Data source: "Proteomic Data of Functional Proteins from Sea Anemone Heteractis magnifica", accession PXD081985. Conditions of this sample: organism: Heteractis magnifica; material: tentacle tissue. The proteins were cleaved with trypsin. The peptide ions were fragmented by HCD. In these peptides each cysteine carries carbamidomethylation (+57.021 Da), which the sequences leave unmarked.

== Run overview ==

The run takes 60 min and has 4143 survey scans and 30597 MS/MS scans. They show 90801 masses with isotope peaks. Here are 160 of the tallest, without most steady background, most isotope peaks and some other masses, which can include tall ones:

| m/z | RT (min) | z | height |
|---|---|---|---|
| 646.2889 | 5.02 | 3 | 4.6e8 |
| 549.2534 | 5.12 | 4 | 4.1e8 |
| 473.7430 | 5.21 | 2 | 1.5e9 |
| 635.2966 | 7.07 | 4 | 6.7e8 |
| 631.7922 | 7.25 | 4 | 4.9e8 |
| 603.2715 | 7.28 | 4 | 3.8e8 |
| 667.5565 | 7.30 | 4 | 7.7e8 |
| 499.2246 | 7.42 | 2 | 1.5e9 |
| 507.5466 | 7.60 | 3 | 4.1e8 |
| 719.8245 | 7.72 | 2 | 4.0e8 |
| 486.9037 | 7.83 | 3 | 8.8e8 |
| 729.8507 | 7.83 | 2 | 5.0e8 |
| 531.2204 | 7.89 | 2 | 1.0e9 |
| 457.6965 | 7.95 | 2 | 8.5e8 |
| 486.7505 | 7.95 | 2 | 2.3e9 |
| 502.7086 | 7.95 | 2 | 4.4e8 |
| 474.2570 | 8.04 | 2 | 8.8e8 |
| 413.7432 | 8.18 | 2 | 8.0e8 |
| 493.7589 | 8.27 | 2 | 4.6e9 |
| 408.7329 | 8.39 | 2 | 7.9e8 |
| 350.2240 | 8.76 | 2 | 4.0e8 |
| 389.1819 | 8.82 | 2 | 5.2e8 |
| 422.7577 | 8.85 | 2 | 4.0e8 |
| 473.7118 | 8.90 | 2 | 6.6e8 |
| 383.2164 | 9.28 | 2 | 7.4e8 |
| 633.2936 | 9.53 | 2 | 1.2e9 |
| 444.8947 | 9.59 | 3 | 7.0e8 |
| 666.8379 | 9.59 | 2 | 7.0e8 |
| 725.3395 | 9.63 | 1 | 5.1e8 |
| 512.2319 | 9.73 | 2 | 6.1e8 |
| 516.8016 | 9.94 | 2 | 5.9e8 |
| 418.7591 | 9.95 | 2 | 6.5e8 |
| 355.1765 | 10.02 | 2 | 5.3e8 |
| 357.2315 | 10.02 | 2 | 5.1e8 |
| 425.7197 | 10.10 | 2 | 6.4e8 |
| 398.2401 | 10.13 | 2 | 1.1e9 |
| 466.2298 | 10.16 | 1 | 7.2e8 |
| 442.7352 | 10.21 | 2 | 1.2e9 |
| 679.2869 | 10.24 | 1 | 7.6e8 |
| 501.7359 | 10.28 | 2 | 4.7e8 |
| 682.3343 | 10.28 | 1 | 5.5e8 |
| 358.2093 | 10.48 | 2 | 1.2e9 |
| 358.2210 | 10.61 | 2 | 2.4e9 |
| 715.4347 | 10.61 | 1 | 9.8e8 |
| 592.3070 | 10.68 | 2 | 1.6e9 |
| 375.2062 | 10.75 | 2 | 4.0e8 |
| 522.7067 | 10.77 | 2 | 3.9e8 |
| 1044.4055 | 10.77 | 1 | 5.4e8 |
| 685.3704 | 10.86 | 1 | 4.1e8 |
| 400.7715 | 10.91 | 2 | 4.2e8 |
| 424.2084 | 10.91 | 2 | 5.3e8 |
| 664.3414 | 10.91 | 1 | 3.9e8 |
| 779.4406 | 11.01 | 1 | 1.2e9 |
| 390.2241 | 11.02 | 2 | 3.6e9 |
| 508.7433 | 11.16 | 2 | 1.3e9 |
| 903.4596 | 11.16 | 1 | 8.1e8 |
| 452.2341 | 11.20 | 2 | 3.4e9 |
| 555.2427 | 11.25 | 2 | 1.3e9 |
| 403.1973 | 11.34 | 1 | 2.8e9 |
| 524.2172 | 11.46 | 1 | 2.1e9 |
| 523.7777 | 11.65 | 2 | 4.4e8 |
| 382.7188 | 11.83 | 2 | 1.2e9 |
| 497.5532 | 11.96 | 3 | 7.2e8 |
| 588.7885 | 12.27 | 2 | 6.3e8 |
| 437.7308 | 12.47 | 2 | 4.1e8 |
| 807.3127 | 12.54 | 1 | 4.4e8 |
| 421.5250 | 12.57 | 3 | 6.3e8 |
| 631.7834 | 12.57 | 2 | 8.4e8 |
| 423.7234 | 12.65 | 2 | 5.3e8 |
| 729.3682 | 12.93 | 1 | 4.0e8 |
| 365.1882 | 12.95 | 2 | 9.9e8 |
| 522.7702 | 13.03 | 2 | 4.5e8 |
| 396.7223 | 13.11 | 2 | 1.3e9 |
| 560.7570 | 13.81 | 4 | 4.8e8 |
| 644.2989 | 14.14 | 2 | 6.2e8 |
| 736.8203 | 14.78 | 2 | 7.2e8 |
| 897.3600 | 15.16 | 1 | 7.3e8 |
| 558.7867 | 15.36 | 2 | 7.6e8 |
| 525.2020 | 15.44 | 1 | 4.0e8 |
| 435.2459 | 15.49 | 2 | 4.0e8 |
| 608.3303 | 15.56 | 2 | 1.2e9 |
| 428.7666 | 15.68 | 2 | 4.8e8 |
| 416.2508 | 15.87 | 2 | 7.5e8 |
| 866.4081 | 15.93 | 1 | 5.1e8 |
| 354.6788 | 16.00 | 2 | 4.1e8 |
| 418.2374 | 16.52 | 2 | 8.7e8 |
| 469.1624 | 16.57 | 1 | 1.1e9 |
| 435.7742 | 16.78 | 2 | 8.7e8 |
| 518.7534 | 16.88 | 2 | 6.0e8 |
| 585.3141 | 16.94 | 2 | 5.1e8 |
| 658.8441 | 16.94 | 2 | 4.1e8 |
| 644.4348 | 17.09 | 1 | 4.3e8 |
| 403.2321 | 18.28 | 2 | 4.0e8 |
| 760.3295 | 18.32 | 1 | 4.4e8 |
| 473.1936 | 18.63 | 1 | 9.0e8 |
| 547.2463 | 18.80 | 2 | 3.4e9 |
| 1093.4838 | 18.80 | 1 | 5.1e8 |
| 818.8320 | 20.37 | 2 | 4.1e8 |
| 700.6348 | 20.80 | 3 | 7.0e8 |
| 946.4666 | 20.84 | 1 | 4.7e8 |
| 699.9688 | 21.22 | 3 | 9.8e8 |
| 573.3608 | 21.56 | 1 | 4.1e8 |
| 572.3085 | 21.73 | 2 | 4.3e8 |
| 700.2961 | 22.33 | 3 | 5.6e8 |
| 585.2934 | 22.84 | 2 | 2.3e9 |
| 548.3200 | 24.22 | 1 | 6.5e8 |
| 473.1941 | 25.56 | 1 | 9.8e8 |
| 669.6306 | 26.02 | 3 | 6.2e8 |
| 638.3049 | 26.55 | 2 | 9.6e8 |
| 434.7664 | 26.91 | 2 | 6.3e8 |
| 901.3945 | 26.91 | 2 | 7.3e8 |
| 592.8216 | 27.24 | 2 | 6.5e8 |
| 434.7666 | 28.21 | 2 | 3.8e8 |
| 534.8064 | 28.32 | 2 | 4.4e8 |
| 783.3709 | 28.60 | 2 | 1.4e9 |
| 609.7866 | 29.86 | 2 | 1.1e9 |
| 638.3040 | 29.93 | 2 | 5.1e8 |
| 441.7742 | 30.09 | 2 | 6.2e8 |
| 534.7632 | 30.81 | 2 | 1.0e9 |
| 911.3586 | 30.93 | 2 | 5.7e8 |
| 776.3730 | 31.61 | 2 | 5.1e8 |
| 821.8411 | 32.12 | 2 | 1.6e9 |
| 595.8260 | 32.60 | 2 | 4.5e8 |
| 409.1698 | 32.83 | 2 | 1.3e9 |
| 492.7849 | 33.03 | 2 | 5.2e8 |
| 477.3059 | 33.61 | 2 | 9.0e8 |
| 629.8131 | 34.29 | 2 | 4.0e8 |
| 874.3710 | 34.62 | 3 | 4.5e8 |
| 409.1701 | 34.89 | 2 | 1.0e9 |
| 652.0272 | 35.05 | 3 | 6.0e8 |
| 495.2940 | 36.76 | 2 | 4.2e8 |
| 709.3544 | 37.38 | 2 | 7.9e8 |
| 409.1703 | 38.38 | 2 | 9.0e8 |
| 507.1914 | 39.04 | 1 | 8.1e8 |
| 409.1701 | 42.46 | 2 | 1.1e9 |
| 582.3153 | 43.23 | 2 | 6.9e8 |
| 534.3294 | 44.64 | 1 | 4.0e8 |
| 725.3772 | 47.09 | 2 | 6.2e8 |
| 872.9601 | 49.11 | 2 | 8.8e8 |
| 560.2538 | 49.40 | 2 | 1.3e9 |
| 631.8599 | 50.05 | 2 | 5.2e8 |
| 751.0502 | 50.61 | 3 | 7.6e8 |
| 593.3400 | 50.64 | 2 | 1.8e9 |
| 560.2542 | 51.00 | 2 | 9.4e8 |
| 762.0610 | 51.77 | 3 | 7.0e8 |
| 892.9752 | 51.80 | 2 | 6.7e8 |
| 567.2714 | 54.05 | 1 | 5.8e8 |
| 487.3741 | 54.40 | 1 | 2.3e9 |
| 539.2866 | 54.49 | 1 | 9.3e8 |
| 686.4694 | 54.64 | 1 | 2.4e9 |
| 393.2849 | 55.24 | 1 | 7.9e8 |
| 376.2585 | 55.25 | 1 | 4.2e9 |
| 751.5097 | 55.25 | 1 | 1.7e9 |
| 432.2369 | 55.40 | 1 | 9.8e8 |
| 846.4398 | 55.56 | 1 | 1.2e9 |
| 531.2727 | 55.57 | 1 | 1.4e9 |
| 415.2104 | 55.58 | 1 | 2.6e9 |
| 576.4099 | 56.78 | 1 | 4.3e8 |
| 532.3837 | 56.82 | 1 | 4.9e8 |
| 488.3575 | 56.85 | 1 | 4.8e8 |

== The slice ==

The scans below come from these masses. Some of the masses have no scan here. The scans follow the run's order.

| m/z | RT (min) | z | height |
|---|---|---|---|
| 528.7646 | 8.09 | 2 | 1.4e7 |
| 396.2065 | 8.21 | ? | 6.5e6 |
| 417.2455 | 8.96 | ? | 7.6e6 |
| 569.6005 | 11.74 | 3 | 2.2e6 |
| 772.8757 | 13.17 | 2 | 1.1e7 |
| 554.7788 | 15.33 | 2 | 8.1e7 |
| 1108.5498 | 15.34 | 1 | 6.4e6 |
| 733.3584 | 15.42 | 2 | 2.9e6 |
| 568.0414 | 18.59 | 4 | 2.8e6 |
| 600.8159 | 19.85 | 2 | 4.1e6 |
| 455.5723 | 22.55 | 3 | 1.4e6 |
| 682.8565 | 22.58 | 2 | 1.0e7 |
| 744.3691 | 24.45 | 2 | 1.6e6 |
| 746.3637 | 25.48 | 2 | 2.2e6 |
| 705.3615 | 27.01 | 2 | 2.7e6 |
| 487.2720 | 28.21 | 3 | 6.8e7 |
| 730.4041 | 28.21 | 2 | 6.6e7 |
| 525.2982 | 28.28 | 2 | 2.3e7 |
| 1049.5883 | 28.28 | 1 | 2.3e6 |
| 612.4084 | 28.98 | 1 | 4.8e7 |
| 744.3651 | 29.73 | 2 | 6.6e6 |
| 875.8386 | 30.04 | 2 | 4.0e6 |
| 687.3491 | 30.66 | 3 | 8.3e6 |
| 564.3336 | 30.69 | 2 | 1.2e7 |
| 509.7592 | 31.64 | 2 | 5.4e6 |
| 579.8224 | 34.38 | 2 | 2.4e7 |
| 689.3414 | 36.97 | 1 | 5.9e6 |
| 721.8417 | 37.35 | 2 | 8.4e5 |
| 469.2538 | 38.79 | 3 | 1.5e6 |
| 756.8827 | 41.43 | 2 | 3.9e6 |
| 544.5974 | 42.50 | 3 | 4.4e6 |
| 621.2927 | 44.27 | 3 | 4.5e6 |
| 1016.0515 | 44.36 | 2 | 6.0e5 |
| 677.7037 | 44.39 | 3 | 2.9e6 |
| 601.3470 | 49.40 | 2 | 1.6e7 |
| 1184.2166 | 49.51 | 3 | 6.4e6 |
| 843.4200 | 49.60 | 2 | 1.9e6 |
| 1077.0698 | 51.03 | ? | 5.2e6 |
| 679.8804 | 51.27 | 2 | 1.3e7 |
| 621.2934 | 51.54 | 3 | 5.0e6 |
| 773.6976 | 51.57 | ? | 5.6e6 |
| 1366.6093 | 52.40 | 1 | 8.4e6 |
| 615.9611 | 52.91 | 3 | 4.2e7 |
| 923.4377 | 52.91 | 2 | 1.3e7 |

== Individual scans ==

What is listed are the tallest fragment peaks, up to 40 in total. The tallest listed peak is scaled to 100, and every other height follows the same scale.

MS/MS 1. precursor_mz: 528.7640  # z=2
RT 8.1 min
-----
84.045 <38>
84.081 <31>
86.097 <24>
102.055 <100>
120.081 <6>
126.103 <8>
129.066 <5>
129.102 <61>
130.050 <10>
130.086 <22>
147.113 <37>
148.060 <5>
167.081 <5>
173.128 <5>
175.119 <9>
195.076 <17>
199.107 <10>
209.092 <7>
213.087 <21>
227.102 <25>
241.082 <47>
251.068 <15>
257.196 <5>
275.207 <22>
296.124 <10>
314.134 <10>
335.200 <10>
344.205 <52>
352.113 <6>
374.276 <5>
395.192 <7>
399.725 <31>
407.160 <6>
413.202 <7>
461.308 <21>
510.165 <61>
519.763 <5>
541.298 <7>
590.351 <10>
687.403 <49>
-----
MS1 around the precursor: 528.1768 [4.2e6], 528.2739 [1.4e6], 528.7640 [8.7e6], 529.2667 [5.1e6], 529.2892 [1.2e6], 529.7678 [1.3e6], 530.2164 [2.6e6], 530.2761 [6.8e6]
Annotation:
147.11 → y1 +K
275.21 → y2 +K
374.28 → y3 +V
461.31 → y4 +S
590.35 → y5 +E
687.40 → y6 +P
344.21 → y6++
241.08 → b2 +(pyro)-QE
129.10 → y1-H2O
130.09 → y1-NH3
257.20 → y2-H2O
335.20 → y6-H2O++
399.73 → y7-H2O++
352.11 → b3-H2O
84.05 → a1
213.09 → a2
519.76 → parent-H2O++
199.11 → internal-EP-CO
209.09 → internal-EP-H2O
227.10 → internal-EP
296.12 → internal-PES-H2O
314.13 → internal-PES
413.20 → internal-PESV
541.30 → internal-PESVK
84.08 → immonium K-NH3
102.06 → immonium E
Candidates, best first:
1) (pyro)-QEEPESVKK: very strong

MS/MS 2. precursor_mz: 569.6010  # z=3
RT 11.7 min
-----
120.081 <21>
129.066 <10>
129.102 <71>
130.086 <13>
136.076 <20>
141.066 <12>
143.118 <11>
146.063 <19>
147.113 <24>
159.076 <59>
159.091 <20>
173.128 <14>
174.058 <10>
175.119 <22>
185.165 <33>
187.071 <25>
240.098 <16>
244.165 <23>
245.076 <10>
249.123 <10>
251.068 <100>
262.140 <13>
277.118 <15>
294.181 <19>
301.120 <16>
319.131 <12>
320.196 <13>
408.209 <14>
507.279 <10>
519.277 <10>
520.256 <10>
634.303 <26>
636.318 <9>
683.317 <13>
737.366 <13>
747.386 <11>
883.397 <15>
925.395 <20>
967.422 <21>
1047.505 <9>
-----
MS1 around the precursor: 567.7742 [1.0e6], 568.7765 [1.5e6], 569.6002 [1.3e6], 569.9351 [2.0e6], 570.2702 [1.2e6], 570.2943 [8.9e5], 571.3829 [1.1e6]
Annotation:
147.11 → y1 +K
262.14 → y2 +D
519.28 → y4 +EK
634.30 → y5 +N(deam)
747.39 → y6 +I
1047.51 → y8 +NW
187.07 → b2 +DA
129.10 → y1-H2O
130.09 → y1-NH3
159.08 → a2
159.09 → immonium W
Candidates, best first:
1) DADETKNWIN(deam)EKDK: very strong

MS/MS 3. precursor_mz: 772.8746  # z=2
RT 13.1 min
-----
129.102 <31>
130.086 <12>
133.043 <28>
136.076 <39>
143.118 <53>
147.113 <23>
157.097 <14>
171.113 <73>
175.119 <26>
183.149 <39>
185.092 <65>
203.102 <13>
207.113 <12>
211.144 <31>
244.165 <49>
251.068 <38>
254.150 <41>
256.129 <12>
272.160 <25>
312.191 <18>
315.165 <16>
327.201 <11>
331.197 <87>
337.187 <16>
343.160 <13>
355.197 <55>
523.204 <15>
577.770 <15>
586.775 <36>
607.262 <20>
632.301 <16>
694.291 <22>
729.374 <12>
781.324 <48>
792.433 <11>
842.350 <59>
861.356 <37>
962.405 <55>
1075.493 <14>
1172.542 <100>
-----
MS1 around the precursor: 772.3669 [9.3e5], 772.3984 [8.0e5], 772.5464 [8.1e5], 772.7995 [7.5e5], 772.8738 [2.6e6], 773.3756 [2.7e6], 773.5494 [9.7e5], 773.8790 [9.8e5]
Annotation:
147.11 → y1 +K
331.20 → y3 +PS
861.36 → y9
962.41 → y10 +T
1075.49 → y11 +L
1172.54 → y12 +P
586.78 → y12++
171.11 → b2 +VA
272.16 → b3 +T
129.10 → y1-H2O
130.09 → y1-NH3
577.77 → y12-H2O++
254.15 → b3-H2O
355.20 → b4-H2O
143.12 → a2
244.17 → a3
157.10 → internal-PS-CO
183.15 → internal-PL-CO
185.09 → internal-PS
203.10 → internal-TT
211.14 → internal-PL
312.19 → internal-TPL
Candidates, best first:
1) VATTPLTEGDGGDPSK: very strong

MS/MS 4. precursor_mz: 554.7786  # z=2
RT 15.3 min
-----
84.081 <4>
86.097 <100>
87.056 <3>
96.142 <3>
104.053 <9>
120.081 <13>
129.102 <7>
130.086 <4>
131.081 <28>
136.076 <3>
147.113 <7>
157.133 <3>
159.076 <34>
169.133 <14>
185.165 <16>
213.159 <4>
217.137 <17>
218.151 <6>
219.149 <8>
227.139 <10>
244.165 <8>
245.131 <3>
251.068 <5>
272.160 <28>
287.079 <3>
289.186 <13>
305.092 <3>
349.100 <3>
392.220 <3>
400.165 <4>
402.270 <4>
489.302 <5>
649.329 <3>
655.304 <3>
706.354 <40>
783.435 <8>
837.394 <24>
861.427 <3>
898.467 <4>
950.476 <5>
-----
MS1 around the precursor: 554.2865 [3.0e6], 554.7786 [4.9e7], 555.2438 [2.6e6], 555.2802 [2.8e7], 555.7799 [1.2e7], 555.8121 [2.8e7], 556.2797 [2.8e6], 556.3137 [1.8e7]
Annotation:
147.11 → y1 +K
218.15 → y2 +A
289.19 → y3 +A
402.27 → y4 +I
489.30 → y5 +S
649.33 → y6 +C
706.35 → y7 +G
837.39 → y8 +M
950.48 → y9 +L
159.08 → b2 +SA
272.16 → b3 +L
129.10 → y1-H2O
130.09 → y1-NH3
131.08 → a2
244.17 → a3
217.14 → internal-LM-CO
245.13 → internal-LM
287.08 → internal-GCS-H2O
305.09 → internal-GCS
349.10 → internal-MGC
84.08 → immonium K-NH3
86.10 → immonium L/I
104.05 → immonium M
Candidates, best first:
1) SALMGCSIAAK: very strong

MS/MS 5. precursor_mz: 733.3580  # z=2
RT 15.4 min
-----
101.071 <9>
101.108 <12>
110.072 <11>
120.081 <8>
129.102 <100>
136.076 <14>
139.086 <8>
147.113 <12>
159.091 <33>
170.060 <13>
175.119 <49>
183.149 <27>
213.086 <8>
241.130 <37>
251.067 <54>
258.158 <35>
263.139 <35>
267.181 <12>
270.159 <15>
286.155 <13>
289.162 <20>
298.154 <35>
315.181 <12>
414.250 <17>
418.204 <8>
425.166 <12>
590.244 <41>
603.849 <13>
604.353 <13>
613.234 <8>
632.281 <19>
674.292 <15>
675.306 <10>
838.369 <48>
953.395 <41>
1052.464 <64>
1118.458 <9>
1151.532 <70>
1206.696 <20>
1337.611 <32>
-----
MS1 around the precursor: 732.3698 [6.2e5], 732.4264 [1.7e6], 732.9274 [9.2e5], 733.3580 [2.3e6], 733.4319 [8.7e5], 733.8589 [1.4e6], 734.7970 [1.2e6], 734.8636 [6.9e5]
Annotation:
175.12 → y1 +R
289.16 → y2 +N
418.20 → y3 +E
675.31 → y5 +QE
838.37 → y6 +Y
953.40 → y7 +D
1052.46 → y8 +V
1151.53 → y9 +V
1337.61 → y10 +W
315.18 → b2 +KW
414.25 → b3 +V
298.15 → b2-NH3
101.11 → a1
258.16 → internal-WV-CO
286.16 → internal-WV
101.07 → immonium Q
136.08 → immonium Y
159.09 → immonium W
Candidates, best first:
1) KWVVDYQEENR: very strong

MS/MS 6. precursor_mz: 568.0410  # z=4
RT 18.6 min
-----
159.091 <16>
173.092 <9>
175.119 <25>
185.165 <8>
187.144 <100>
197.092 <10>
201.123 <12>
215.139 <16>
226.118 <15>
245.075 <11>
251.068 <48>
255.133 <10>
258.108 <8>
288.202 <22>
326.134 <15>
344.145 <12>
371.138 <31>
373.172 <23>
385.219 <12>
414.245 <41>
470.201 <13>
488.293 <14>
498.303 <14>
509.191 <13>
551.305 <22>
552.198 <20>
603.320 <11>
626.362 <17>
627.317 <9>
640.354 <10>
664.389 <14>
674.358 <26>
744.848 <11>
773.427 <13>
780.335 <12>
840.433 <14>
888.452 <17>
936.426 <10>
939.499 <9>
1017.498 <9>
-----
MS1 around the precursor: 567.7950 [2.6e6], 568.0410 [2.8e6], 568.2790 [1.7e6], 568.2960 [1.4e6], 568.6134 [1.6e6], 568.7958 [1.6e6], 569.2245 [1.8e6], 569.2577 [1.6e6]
Annotation:
640.35 → y5
840.43 → y7 +AE
939.50 → y8 +V
627.32 → y11++ +DAQ
385.22 → b3 +LRD
498.30 → b4 +L
626.36 → b5 +Q
414.25 → y3-H2O
Candidates, best first:
1) LRDLQQNFDAQVAEHAERK at M+1: weak
2) LRDLQQN(deam)FDAQVAEHAERK: very weak
3) LRDLQQ(deam)NFDAQVAEHAERK: very weak

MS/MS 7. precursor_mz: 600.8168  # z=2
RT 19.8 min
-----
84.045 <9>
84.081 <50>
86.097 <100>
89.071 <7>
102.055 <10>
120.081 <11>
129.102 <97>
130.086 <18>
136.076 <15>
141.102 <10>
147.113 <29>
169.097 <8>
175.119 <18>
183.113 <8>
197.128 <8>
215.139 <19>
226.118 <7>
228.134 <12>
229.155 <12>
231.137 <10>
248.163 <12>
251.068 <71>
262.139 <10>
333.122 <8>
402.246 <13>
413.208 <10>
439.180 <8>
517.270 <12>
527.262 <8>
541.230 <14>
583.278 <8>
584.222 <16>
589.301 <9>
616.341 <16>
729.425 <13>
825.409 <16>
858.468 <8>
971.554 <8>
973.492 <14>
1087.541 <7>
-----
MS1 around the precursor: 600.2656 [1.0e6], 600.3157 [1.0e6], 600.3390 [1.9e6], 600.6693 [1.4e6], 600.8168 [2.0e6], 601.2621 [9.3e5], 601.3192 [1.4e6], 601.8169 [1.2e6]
Annotation:
175.12 → y1 +R
402.25 → y3 +VQ
517.27 → y4 +D
616.34 → y5 +V
729.43 → y6 +L
858.47 → y7 +E
973.49 → y8 +D
1087.54 → y9 +N
228.13 → b2 +IN
84.05 → immonium E-H2O
86.10 → immonium L/I
102.06 → immonium E
Candidates, best first:
1) INDELVDVQR: very strong

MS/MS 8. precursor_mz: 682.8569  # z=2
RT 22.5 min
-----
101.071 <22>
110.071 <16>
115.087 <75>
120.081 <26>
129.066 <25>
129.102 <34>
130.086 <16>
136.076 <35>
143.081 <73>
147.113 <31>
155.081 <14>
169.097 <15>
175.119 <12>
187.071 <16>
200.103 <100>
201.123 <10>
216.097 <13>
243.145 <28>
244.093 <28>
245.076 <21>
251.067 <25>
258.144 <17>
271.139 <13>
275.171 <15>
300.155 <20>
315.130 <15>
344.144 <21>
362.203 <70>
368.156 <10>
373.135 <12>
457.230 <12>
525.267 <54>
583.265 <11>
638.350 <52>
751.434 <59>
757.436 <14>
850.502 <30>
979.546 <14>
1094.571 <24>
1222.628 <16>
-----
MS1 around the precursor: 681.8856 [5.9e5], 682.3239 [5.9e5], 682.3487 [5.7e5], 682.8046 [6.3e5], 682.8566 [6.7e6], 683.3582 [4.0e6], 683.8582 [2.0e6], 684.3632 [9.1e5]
Annotation:
147.11 → y1 +K
275.17 → y2 +Q
362.20 → y3 +S
525.27 → y4 +Y
638.35 → y5 +L
751.43 → y6 +I
850.50 → y7 +V
979.55 → y8 +E
1094.57 → y9 +D
1222.63 → y11 +GA
143.08 → b2 +AA
200.10 → b3 +G
271.14 → b4 +A
129.10 → y1-H2O
130.09 → y1-NH3
258.14 → y2-NH3
368.16 → b5-H2O
115.09 → a2
243.15 → a4
129.07 → internal-AG
187.07 → internal-AD
216.10 → internal-SQ
244.09 → internal-GAD
245.08 → internal-DE
315.13 → internal-AGAD
344.14 → internal-DEV
373.14 → internal-GADE
457.23 → internal-DEVI
101.07 → immonium Q
136.08 → immonium Y
Candidates, best first:
1) AAGADEVILYSQK: very strong

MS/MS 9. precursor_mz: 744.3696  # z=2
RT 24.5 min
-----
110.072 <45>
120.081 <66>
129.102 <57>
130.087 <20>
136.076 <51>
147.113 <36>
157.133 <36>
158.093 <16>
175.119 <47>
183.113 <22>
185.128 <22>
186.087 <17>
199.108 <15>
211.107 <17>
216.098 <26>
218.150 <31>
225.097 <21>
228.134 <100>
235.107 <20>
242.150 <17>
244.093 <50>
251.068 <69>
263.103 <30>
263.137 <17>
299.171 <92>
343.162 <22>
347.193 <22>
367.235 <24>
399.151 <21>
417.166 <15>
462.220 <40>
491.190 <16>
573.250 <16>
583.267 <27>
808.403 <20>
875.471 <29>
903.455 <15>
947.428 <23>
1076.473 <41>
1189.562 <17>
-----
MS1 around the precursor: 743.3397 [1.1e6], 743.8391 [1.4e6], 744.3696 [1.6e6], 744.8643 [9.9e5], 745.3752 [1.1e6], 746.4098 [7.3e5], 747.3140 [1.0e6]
Annotation:
147.11 → y1 +K
218.15 → y2 +A
347.19 → y3 +E
462.22 → y4 +N(deam)
947.43 → y8
1076.47 → y9 +E
1189.56 → y10 +L
228.13 → b2 +IN
299.17 → b3 +A
129.10 → y1-H2O
130.09 → y1-NH3
573.25 → y5-NH3
211.11 → b2-NH3
Candidates, best first:
1) INALEDELQN(deam)EAK: very strong

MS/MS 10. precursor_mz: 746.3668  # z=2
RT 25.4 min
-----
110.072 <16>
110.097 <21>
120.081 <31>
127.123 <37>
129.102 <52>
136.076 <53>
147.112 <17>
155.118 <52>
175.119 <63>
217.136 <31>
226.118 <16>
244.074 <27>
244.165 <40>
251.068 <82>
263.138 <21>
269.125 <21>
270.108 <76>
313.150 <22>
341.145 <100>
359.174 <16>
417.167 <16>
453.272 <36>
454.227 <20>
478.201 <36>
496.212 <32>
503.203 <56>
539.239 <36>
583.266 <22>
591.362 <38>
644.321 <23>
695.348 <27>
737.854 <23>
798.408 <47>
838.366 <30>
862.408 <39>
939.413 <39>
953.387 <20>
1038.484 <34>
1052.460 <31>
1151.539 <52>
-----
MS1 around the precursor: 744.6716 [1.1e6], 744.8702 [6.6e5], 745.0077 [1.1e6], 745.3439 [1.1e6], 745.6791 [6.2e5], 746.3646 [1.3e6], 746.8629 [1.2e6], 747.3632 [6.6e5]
Annotation: none made
Candidates, best first: none found

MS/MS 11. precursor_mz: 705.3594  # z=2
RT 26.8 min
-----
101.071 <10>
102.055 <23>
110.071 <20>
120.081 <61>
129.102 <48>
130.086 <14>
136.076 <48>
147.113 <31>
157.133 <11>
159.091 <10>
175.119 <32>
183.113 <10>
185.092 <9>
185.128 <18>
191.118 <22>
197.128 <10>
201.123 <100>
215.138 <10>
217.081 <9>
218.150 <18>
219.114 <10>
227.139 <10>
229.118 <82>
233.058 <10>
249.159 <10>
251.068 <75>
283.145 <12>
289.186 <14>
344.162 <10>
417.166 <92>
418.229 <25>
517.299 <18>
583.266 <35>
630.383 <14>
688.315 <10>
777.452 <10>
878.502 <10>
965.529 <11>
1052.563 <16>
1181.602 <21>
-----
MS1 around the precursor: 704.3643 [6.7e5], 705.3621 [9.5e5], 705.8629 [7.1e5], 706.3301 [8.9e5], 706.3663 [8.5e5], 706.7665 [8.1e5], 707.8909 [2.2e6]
Annotation:
147.11 → y1 +K
218.15 → y2 +A
289.19 → y3 +A
418.23 → y4 +E
517.30 → y5 +V
630.38 → y6 +L
777.45 → y7 +F
878.50 → y8 +T
965.53 → y9 +S
1052.56 → y10 +S
1181.60 → y11 +E
229.12 → b2 +VE
129.10 → y1-H2O
130.09 → y1-NH3
201.12 → a2
217.08 → internal-ES
102.06 → immonium E
120.08 → immonium F
Candidates, best first:
1) VEESSTFLVEAAK: very strong

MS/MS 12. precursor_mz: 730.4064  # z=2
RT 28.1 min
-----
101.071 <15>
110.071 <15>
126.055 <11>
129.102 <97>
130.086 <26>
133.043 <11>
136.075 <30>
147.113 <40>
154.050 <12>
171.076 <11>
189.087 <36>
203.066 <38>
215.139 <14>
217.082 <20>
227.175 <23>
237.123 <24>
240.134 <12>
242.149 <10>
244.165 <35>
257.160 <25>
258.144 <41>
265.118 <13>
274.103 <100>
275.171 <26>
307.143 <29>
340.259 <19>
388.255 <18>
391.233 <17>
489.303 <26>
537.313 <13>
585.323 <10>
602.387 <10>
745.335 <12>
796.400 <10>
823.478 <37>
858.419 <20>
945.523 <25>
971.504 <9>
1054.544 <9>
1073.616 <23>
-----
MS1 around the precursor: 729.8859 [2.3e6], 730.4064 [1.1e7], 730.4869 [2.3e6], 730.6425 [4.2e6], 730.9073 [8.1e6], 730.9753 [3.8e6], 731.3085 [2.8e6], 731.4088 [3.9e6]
Annotation:
147.11 → y1 +K
275.17 → y2 +Q
388.26 → y3 +L
489.30 → y4 +T
602.39 → y5 +I
945.52 → y8 +DDI
1073.62 → y9 +K
537.31 → y9++
203.07 → b2 +SD
274.10 → b3 +A
745.34 → b7
858.42 → b8 +I
971.50 → b9 +I
129.10 → y1-H2O
130.09 → y1-NH3
257.16 → y2-H2O
258.14 → y2-NH3
307.14 → b6-NH3++
1054.54 → b10-H2O
215.14 → internal-IT
227.18 → internal-II
242.15 → internal-LQ
101.07 → immonium Q
Candidates, best first:
1) SDALKDDIITLQK: very strong

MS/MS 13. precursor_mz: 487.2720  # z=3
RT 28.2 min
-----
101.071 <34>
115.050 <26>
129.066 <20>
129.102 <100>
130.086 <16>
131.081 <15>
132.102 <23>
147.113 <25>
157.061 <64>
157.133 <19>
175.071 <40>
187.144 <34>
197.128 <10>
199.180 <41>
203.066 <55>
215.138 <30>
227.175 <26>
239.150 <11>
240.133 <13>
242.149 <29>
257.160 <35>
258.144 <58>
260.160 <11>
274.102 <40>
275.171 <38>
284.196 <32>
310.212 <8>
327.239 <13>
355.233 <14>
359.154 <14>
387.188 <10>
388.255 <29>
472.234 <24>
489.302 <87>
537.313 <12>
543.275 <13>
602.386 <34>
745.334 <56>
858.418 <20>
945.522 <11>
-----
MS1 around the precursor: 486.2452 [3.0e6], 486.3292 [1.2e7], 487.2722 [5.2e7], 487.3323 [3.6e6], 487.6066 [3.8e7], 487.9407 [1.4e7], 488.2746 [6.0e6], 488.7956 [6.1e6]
Same neutral mass as scan 12, in a different charge state and at about the same time. Shared peaks include scan 12's b8, y1, y2, y3, y4, y5, y8 and y9++.
Annotation:
147.11 → y1 +K
275.17 → y2 +Q
388.26 → y3 +L
489.30 → y4 +T
602.39 → y5 +I
945.52 → y8 +DDI
537.31 → y9++ +K
203.07 → b2 +SD
274.10 → b3 +A
387.19 → b4 +L
258.14 → b5++ +K
745.33 → b7 +DD
858.42 → b8 +I
129.10 → y1-H2O
130.09 → y1-NH3
257.16 → y2-H2O
175.07 → a2
187.14 → internal-IT-CO
197.13 → internal-IT-H2O
199.18 → internal-II-CO
215.14 → internal-IT
227.18 → internal-II
242.15 → internal-LQ
359.15 → internal-KDD
101.07 → immonium Q
Candidates, best first:
1) SDALKDDIITLQK: very strong

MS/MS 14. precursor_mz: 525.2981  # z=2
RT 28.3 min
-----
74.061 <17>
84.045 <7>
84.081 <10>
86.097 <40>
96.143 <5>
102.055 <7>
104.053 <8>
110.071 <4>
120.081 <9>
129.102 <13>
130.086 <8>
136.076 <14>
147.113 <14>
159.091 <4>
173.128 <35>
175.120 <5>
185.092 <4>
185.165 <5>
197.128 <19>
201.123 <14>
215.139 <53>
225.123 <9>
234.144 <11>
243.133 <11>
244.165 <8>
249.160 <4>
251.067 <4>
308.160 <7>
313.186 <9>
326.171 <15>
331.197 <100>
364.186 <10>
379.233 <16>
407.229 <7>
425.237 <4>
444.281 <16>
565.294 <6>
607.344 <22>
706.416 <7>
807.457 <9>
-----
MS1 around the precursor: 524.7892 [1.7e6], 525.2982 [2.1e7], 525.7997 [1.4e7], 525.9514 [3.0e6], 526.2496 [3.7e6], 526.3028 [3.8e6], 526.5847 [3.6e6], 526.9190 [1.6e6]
Annotation:
147.11 → y1 +K
234.14 → y2 +S
331.20 → y3 +P
444.28 → y4 +L
607.34 → y5 +Y
706.42 → y6 +V
807.46 → y7 +T
243.13 → b2 +EL
129.10 → y1-H2O
130.09 → y1-NH3
313.19 → y3-H2O
225.12 → b2-H2O
326.17 → b3-H2O
425.24 → b4-H2O
102.06 → a1
215.14 → a2
173.13 → internal-TV-CO
185.09 → internal-PS
201.12 → internal-TV
364.19 → internal-TVY
74.06 → immonium T
84.05 → immonium E-H2O
84.08 → immonium K-NH3
86.10 → immonium L/I
136.08 → immonium Y
Candidates, best first:
1) ELTVYLPSK: very strong

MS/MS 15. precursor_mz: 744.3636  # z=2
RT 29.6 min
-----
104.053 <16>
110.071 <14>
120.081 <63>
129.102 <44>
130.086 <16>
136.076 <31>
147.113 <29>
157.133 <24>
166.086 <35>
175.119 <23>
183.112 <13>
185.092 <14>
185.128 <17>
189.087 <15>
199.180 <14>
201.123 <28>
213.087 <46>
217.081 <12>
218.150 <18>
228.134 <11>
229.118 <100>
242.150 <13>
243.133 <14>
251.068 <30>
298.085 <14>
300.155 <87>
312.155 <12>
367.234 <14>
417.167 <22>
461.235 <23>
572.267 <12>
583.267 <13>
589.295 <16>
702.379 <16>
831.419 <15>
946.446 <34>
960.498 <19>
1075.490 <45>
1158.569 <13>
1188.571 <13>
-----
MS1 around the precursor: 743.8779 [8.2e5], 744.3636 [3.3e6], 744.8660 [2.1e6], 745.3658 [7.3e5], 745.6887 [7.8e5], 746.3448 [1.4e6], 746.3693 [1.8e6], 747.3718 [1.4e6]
Annotation:
147.11 → y1 +K
218.15 → y2 +A
461.24 → y4 +NE
589.30 → y5 +Q
702.38 → y6 +L
831.42 → y7 +E
946.45 → y8 +D
1075.49 → y9 +E
1188.57 → y10 +L
229.12 → b2 +IN(deam)
300.16 → b3 +A
129.10 → y1-H2O
130.09 → y1-NH3
572.27 → y5-NH3
201.12 → a2
157.13 → internal-AL-CO
185.13 → internal-AL
242.15 → internal-LQ
243.13 → internal-LE
Candidates, best first:
1) IN(deam)ALEDELQNEAK: very strong

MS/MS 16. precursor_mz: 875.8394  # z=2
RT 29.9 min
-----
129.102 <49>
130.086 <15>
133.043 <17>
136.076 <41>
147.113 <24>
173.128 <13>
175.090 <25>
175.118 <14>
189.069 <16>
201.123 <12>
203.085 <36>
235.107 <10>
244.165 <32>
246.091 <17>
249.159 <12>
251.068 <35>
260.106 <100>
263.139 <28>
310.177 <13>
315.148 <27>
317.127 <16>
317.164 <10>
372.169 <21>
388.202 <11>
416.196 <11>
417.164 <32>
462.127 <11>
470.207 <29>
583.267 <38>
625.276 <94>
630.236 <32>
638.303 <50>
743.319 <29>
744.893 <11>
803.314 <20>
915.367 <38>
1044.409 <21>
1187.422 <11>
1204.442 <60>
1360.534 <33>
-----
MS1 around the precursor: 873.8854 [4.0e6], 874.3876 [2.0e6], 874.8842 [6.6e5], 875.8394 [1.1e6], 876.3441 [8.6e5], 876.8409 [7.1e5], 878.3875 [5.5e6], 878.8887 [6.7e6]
Annotation:
147.11 → y1 +K
310.18 → y2 +Y
470.21 → y3 +C
630.24 → y4 +C
743.32 → y5 +L
915.37 → y7 +GD
1044.41 → y8 +E
1204.44 → y9 +C
1360.53 → y11 +GV
203.09 → b2 +MA
260.11 → b3 +G
129.10 → y1-H2O
130.09 → y1-NH3
1187.42 → y9-NH3
175.09 → a2
189.07 → internal-GM
246.09 → internal-GMG
317.13 → internal-GVC
462.13 → internal-CEGD
133.04 → immonium C(cam)
136.08 → immonium Y
Candidates, best first:
1) MAGMGVCEGDLCCYK: very strong

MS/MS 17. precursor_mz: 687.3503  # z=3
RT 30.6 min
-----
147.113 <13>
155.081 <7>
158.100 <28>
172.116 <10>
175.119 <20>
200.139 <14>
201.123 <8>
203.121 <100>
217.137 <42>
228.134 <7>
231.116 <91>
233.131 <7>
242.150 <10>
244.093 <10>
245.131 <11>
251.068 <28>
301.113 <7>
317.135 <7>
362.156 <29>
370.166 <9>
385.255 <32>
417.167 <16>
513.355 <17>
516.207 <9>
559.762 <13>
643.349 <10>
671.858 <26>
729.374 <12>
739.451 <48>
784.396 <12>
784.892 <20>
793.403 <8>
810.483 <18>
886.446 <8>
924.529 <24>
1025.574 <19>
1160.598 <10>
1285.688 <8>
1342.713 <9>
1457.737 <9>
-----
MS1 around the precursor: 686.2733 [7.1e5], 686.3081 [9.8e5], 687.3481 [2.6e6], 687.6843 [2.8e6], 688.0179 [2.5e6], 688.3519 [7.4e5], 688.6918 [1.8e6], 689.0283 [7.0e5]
Annotation: none made
Candidates, best first: no confident match

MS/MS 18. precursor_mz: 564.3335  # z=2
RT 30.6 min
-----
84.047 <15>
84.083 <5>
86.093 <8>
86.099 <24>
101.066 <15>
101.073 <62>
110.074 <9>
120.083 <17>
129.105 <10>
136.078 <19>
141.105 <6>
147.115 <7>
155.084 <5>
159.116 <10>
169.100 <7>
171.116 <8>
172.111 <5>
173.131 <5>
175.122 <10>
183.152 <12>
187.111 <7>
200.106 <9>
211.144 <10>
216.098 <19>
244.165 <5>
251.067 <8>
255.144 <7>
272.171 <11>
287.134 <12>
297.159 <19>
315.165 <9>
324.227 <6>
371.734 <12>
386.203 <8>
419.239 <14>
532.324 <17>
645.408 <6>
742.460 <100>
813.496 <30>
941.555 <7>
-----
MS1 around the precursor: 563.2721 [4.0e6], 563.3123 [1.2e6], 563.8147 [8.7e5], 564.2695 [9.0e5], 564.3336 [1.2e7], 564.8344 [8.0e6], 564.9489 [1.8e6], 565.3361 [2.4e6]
Annotation:
272.17 → y2 +PR
419.24 → y3 +F
532.32 → y4 +I
645.41 → y5 +I
742.46 → y6 +P
371.73 → y6++
813.50 → y7 +A
941.56 → y8 +Q
315.17 → b3 +VSQ
386.20 → b4 +A
255.14 → y2-NH3
211.14 → internal-PI
216.10 → internal-SQ
287.13 → internal-SQA
324.23 → internal-PII
Candidates, best first:
1) VSQAPIIFPR: very strong

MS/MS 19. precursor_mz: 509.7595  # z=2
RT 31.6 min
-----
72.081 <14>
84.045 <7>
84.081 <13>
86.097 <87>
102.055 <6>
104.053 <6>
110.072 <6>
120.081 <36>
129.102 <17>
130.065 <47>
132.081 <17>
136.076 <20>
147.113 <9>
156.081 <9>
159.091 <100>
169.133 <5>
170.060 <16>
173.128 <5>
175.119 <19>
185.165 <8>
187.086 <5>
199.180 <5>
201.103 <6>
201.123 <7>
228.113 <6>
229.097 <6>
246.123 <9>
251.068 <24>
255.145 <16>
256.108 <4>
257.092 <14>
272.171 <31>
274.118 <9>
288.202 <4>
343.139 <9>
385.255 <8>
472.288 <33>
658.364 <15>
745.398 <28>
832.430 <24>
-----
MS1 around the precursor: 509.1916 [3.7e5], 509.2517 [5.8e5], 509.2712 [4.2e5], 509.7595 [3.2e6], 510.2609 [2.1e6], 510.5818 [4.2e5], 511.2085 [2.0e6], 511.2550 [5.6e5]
Annotation:
175.12 → y1 +R
272.17 → y2 +P
385.26 → y3 +I
472.29 → y4 +S
658.36 → y5 +W
745.40 → y6 +S
832.43 → y7 +S
274.12 → b2 +WS
255.15 → y2-NH3
256.11 → b2-H2O
343.14 → b3-H2O
246.12 → a2
173.13 → internal-SI-CO
201.12 → internal-SI
86.10 → immonium L/I
159.09 → immonium W
Candidates, best first:
1) WSSWSIPR: very strong

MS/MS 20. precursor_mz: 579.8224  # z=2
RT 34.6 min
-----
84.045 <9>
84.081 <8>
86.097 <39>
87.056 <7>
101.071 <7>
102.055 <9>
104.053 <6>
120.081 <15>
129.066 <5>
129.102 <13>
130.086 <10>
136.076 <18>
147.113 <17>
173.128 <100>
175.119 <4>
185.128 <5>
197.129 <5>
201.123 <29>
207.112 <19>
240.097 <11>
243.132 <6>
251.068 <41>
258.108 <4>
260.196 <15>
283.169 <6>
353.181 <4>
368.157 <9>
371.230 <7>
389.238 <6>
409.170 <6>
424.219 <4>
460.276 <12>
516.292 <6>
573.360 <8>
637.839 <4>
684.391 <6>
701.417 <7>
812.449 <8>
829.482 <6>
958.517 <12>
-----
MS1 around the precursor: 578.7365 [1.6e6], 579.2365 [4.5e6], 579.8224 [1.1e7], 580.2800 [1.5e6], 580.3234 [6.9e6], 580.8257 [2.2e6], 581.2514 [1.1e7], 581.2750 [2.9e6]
Annotation:
147.11 → y1 +K
260.20 → y2 +L
389.24 → y3 +E
460.28 → y4 +A
573.36 → y5 +L
701.42 → y6 +Q
829.48 → y7 +Q
958.52 → y8 +E
201.12 → b2 +SL
129.10 → y1-H2O
130.09 → y1-NH3
371.23 → y3-H2O
684.39 → y6-NH3
812.45 → y7-NH3
173.13 → a2
185.13 → internal-LA
240.10 → internal-EQ-H2O
243.13 → internal-LE
258.11 → internal-EQ
84.05 → immonium E-H2O
84.08 → immonium K-NH3
86.10 → immonium L/I
101.07 → immonium Q
102.06 → immonium E
Candidates, best first:
1) SLEQQLAELK: very strong

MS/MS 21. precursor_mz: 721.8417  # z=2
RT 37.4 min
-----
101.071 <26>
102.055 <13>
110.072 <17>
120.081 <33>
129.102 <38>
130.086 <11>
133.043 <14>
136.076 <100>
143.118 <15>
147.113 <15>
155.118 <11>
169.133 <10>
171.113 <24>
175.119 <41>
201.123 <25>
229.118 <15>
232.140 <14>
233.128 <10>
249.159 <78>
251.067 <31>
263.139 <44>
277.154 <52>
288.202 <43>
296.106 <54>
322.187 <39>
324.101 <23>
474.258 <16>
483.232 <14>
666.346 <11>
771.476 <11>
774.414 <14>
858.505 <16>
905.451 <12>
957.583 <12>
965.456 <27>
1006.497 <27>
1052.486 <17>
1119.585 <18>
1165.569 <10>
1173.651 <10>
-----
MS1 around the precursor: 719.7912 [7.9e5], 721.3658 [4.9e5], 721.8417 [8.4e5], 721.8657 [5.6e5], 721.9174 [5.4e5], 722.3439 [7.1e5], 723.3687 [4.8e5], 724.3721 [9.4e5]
Annotation:
175.12 → y1 +R
232.14 → y2 +G
774.41 → y7
905.45 → y8 +M
1006.50 → y9 +T
1119.59 → y10 +L
324.10 → b2 +CY
133.04 → a1
296.11 → a2
101.07 → immonium Q
102.06 → immonium E
136.08 → immonium Y
Candidates, best first:
1) CYLTMTQALEGR: very strong

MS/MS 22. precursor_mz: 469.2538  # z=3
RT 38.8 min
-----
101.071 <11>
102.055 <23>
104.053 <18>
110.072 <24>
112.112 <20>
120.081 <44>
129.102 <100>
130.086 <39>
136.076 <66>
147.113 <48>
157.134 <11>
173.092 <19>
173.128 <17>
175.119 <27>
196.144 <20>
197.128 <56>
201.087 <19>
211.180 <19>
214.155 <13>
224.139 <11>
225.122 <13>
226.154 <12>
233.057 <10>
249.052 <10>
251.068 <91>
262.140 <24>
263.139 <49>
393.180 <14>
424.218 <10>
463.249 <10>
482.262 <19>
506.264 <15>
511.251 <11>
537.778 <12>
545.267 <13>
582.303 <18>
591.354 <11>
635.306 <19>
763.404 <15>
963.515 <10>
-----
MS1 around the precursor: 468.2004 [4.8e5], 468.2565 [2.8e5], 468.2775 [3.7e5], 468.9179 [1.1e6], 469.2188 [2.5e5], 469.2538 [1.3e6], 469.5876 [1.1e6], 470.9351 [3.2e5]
Annotation:
147.11 → y1 +K
262.14 → y2 +D
393.18 → y3 +M
506.26 → y4 +L
635.31 → y5 +E
763.40 → y6 +K
963.52 → y8 +SL
482.26 → y8++
582.30 → y10++ +AE
129.10 → y1-H2O
130.09 → y1-NH3
537.78 → y9-H2O++
224.14 → b2-H2O
225.12 → b2-NH3
424.22 → b4-H2O
511.25 → b5-H2O
101.07 → a1
214.16 → a2
102.06 → immonium E
104.05 → immonium M
Candidates, best first:
1) QLAESLKELMDK at M+1: very strong

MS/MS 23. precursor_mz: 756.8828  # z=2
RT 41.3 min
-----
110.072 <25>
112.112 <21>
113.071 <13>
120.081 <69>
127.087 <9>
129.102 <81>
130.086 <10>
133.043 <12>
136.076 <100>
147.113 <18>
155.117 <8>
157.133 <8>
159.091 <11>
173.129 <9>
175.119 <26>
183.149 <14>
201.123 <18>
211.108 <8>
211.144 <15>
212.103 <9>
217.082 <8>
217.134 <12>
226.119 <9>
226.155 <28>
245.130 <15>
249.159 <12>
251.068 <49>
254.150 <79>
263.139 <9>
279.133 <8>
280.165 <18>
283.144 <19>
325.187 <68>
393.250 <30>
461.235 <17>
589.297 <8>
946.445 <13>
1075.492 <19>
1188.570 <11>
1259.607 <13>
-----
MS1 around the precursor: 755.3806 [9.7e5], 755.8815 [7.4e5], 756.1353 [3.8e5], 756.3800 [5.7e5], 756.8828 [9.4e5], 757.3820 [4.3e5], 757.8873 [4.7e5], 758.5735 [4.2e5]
Relative to scan 15, this peptide measures about 25.04 Da heavier. Recurring here: that scan's y1, y4, y5, y8, y9 and y10. Moved by the same mass: that scan's b2 to 254.15, b3 to 325.19.
Annotation:
147.11 → y1 +K
461.24 → y4 +NEA
589.30 → y5 +Q
946.45 → y8 +DEL
1075.49 → y9 +E
1188.57 → y10 +L
1259.61 → y11 +A
254.15 → b2 +(+26)-IN
325.19 → b3 +A
129.10 → y1-H2O
130.09 → y1-NH3
201.12 → y2-NH3
112.11 → a1
226.16 → a2
Candidates, best first:
1) (+26)-INALEDELQNEAK: moderate

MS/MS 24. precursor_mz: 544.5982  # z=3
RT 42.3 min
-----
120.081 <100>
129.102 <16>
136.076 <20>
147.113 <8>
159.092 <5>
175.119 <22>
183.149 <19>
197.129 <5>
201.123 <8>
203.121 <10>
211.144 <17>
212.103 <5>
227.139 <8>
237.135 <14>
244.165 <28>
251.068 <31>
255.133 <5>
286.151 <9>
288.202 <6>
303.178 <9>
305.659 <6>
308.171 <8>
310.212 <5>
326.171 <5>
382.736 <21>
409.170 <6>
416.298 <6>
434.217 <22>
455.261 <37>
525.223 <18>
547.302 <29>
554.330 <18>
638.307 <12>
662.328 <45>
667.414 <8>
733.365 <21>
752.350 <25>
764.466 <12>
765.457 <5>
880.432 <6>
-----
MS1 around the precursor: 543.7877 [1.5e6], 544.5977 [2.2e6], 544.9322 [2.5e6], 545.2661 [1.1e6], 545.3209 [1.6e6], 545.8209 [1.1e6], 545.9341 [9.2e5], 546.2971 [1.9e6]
Annotation:
175.12 → y1 +R
303.18 → y2 +Q
434.22 → y3 +M
547.30 → y4 +L
662.33 → y5 +D
733.37 → y6 +A
880.43 → y7 +F
237.14 → b2 +VH
308.17 → b3 +A
525.22 → b5 +CG
638.31 → b6 +L
752.35 → b7 +N
286.15 → y2-NH3
120.08 → immonium F
Candidates, best first:
1) VHACGLNFADLMQR: very strong

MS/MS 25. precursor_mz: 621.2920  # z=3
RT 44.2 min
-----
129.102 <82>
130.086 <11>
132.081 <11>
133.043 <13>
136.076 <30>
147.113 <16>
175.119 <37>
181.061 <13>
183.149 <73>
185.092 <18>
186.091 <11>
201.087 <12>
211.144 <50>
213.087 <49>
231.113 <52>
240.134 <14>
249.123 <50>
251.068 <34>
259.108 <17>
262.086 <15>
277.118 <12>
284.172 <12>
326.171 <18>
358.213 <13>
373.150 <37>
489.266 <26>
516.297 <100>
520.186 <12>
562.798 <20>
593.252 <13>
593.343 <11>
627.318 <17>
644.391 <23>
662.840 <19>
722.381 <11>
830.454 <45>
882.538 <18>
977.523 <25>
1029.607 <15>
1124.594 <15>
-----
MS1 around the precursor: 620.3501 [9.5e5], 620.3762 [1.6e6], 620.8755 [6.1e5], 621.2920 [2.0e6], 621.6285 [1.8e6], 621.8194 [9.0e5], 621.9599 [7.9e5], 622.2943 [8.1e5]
Annotation: none made
Candidates, best first: unidentified

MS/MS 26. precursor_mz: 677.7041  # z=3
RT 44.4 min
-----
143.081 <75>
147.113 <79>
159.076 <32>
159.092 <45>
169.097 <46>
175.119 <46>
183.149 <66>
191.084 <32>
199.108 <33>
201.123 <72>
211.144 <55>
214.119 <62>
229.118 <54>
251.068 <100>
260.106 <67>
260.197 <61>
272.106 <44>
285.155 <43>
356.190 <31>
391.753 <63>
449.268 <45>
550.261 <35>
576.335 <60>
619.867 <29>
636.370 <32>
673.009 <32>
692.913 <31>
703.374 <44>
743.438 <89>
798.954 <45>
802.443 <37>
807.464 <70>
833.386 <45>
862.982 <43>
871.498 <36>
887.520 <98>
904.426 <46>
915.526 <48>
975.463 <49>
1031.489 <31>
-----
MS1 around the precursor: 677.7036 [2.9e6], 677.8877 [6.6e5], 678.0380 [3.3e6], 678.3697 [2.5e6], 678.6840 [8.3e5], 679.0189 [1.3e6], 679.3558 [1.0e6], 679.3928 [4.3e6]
Annotation:
147.11 → y1 +K
260.20 → y2 +L
576.34 → y5 +STQ
887.52 → y8 +PTI
636.37 → y11++ +DRI
692.91 → y12++ +I
743.44 → y13++ +T
807.46 → y14++ +Q
871.50 → y15++ +Q
159.08 → b2 +AS
1031.49 → b9
798.95 → y14-NH3++
862.98 → y15-NH3++
272.11 → b3-H2O
Candidates, best first:
1) ASMQQTIDRIPTISTQLK: very strong

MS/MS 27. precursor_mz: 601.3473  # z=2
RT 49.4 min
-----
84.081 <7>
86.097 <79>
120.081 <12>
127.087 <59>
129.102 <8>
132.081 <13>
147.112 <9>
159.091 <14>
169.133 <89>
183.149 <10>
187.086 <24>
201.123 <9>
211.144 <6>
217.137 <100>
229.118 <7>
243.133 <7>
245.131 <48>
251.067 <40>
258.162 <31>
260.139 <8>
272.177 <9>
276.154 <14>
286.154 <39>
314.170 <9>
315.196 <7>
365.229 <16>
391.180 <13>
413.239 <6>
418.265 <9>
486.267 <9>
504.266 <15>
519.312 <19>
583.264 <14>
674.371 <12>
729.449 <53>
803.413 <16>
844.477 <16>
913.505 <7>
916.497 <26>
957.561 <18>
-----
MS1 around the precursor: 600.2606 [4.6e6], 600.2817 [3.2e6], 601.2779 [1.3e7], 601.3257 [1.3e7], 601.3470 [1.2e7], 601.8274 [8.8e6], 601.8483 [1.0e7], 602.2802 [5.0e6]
Annotation:
147.11 → y1 +K
418.27 → y4 +GLT
519.31 → y5 +T
729.45 → y7 +PI
365.23 → y7++
844.48 → y8 +D
957.56 → y9 +I
245.13 → b2 +LM
129.10 → y1-H2O
217.14 → a2
183.15 → internal-PI-CO
201.12 → internal-ID-CO
211.14 → internal-PI
229.12 → internal-ID
84.08 → immonium K-NH3
86.10 → immonium L/I
Candidates, best first:
1) LMIDPITGLTK: very strong

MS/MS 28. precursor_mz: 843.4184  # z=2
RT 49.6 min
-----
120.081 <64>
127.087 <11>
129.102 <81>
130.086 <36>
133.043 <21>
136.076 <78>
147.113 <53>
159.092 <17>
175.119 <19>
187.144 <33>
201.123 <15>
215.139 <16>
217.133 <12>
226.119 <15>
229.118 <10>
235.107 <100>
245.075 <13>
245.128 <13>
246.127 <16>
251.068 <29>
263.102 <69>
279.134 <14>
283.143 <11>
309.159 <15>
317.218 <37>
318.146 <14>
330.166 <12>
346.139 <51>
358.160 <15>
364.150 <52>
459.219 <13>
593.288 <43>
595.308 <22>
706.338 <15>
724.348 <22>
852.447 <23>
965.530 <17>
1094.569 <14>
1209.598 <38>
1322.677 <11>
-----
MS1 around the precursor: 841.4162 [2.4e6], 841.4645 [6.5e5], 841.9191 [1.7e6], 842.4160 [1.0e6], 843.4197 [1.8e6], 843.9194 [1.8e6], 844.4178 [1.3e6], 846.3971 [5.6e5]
Annotation:
147.11 → y1 +K
317.22 → y3 +GI
595.31 → y5 +YD
724.35 → y6 +E
852.45 → y7 +K
965.53 → y8 +L
1094.57 → y9 +E
1209.60 → y10 +D
1322.68 → y11 +I
263.10 → b2 +DF
364.15 → b3 +T
129.10 → y1-H2O
130.09 → y1-NH3
706.34 → y6-H2O
346.14 → b3-H2O
459.22 → b4-H2O
235.11 → a2
187.14 → internal-TI-CO
201.12 → internal-ID-CO
215.14 → internal-TI
229.12 → internal-ID
245.08 → internal-DE
330.17 → internal-TID
358.16 → internal-IDE
120.08 → immonium F
136.08 → immonium Y
Candidates, best first:
1) DFTIDELKEYDGIK: very strong

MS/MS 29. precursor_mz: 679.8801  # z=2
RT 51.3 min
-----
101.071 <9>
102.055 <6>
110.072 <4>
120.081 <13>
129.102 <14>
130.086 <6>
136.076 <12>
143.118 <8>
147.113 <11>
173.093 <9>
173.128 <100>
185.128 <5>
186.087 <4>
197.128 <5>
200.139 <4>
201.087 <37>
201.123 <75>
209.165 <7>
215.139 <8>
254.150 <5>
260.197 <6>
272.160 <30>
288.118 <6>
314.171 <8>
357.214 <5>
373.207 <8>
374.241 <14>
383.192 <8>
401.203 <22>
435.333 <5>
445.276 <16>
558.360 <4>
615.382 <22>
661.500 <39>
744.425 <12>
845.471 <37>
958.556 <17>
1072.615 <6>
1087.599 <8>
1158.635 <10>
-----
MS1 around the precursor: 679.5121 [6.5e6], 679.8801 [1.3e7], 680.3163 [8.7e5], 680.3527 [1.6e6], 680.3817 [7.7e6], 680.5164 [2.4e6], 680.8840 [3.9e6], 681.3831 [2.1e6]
Annotation:
147.11 → y1 +K
260.20 → y2 +L
374.24 → y3 +N
445.28 → y4 +A
558.36 → y5 +L
615.38 → y6 +G
744.43 → y7 +E
845.47 → y8 +T
958.56 → y9 +I
1087.60 → y10 +E
1158.64 → y11 +A
201.12 → b2 +SL
272.16 → b3 +A
401.20 → b4 +E
129.10 → y1-H2O
130.09 → y1-NH3
357.21 → y3-NH3
254.15 → b3-H2O
383.19 → b4-H2O
173.13 → a2
373.21 → a4
173.09 → internal-AE-CO
185.13 → internal-LA
186.09 → internal-AN
197.13 → internal-IT-H2O
201.09 → internal-AE
215.14 → internal-IT
288.12 → internal-TEG
314.17 → internal-LAE
102.06 → immonium E
Candidates, best first:
1) SLAEITEGLANLK: very strong

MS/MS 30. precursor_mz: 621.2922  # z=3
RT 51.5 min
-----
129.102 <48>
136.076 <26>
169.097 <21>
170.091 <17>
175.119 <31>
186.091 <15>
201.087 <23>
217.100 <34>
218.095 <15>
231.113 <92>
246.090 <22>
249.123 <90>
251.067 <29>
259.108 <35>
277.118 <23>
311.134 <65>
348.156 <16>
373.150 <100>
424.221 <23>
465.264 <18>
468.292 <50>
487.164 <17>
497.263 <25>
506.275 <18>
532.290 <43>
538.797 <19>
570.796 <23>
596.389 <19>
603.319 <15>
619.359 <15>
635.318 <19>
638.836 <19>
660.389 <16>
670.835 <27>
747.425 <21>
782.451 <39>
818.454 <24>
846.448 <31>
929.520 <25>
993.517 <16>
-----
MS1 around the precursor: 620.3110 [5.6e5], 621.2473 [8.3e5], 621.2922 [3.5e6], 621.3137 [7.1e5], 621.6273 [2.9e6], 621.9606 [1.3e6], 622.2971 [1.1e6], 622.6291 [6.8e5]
Annotation: none made
Candidates, best first: none found

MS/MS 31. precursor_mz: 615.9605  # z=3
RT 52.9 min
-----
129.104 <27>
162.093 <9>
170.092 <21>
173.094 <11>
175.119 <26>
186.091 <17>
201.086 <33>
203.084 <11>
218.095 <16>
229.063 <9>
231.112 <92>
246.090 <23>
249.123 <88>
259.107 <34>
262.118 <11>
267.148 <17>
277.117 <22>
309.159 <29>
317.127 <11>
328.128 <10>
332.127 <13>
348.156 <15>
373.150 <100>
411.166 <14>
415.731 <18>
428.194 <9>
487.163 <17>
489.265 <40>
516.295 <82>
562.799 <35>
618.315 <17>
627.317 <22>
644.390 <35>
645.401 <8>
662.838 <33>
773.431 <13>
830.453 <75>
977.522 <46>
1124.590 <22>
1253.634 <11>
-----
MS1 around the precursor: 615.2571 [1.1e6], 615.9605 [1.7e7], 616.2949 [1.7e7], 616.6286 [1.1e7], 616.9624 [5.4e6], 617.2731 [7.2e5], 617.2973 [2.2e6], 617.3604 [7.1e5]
Annotation: none made
Candidates, best first: no reliable match

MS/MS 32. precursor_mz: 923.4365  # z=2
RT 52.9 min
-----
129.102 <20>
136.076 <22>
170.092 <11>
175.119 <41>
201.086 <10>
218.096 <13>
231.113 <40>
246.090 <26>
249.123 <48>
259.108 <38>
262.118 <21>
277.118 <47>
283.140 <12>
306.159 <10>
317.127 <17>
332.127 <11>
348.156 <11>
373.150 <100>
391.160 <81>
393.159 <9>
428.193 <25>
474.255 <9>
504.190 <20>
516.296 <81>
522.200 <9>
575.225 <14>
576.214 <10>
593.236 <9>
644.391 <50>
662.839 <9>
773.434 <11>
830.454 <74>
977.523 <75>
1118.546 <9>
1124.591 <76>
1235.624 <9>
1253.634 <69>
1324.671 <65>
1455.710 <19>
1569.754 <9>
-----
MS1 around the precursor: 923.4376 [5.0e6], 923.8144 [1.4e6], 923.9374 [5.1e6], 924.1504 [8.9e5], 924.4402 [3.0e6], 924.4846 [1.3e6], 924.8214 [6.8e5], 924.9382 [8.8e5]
Annotation: none made
Candidates, best first: unassigned

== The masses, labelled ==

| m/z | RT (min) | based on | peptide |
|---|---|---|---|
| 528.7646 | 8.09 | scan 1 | (pyro)-QEEPESVKK |
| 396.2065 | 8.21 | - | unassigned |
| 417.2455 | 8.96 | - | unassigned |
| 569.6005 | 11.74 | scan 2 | DADETKNWIN(deam)EKDK |
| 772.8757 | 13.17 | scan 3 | VATTPLTEGDGGDPSK |
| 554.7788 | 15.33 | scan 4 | SALMGCSIAAK |
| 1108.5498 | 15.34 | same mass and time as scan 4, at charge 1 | SALMGCSIAAK |
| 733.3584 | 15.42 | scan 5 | KWVVDYQEENR |
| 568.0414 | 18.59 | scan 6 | LRDLQQNFDAQVAEHAERK at M+1 (uncertain) |
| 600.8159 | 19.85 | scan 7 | INDELVDVQR |
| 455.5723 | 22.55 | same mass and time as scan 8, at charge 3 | AAGADEVILYSQK |
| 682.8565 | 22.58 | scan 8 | AAGADEVILYSQK |
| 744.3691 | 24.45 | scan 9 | INALEDELQN(deam)EAK |
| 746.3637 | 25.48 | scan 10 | unassigned |
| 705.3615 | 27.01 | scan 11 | VEESSTFLVEAAK |
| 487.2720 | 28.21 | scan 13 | SDALKDDIITLQK |
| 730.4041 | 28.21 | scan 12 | SDALKDDIITLQK |
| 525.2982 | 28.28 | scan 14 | ELTVYLPSK |
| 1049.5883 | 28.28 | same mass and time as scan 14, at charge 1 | ELTVYLPSK |
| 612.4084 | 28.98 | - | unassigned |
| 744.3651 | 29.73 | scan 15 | IN(deam)ALEDELQNEAK |
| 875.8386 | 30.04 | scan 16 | MAGMGVCEGDLCCYK |
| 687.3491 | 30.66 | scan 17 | unassigned |
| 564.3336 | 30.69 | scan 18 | VSQAPIIFPR |
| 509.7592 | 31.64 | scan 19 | WSSWSIPR |
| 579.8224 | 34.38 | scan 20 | SLEQQLAELK |
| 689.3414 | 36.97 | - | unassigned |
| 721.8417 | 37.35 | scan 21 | CYLTMTQALEGR |
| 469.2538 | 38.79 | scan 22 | QLAESLKELMDK at M+1 |
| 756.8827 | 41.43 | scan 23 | (+26)-INALEDELQNEAK (uncertain) |
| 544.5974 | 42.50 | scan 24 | VHACGLNFADLMQR |
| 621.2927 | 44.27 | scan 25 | unassigned |
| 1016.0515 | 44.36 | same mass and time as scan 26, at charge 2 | ASMQQTIDRIPTISTQLK |
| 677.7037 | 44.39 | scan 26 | ASMQQTIDRIPTISTQLK |
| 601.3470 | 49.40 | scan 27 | LMIDPITGLTK |
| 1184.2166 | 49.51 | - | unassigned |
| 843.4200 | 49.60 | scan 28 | DFTIDELKEYDGIK |
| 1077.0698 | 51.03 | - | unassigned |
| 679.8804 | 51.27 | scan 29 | SLAEITEGLANLK |
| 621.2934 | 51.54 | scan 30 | unassigned |
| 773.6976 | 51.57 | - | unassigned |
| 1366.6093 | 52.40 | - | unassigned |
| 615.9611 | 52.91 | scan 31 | unassigned |
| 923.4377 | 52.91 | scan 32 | unassigned |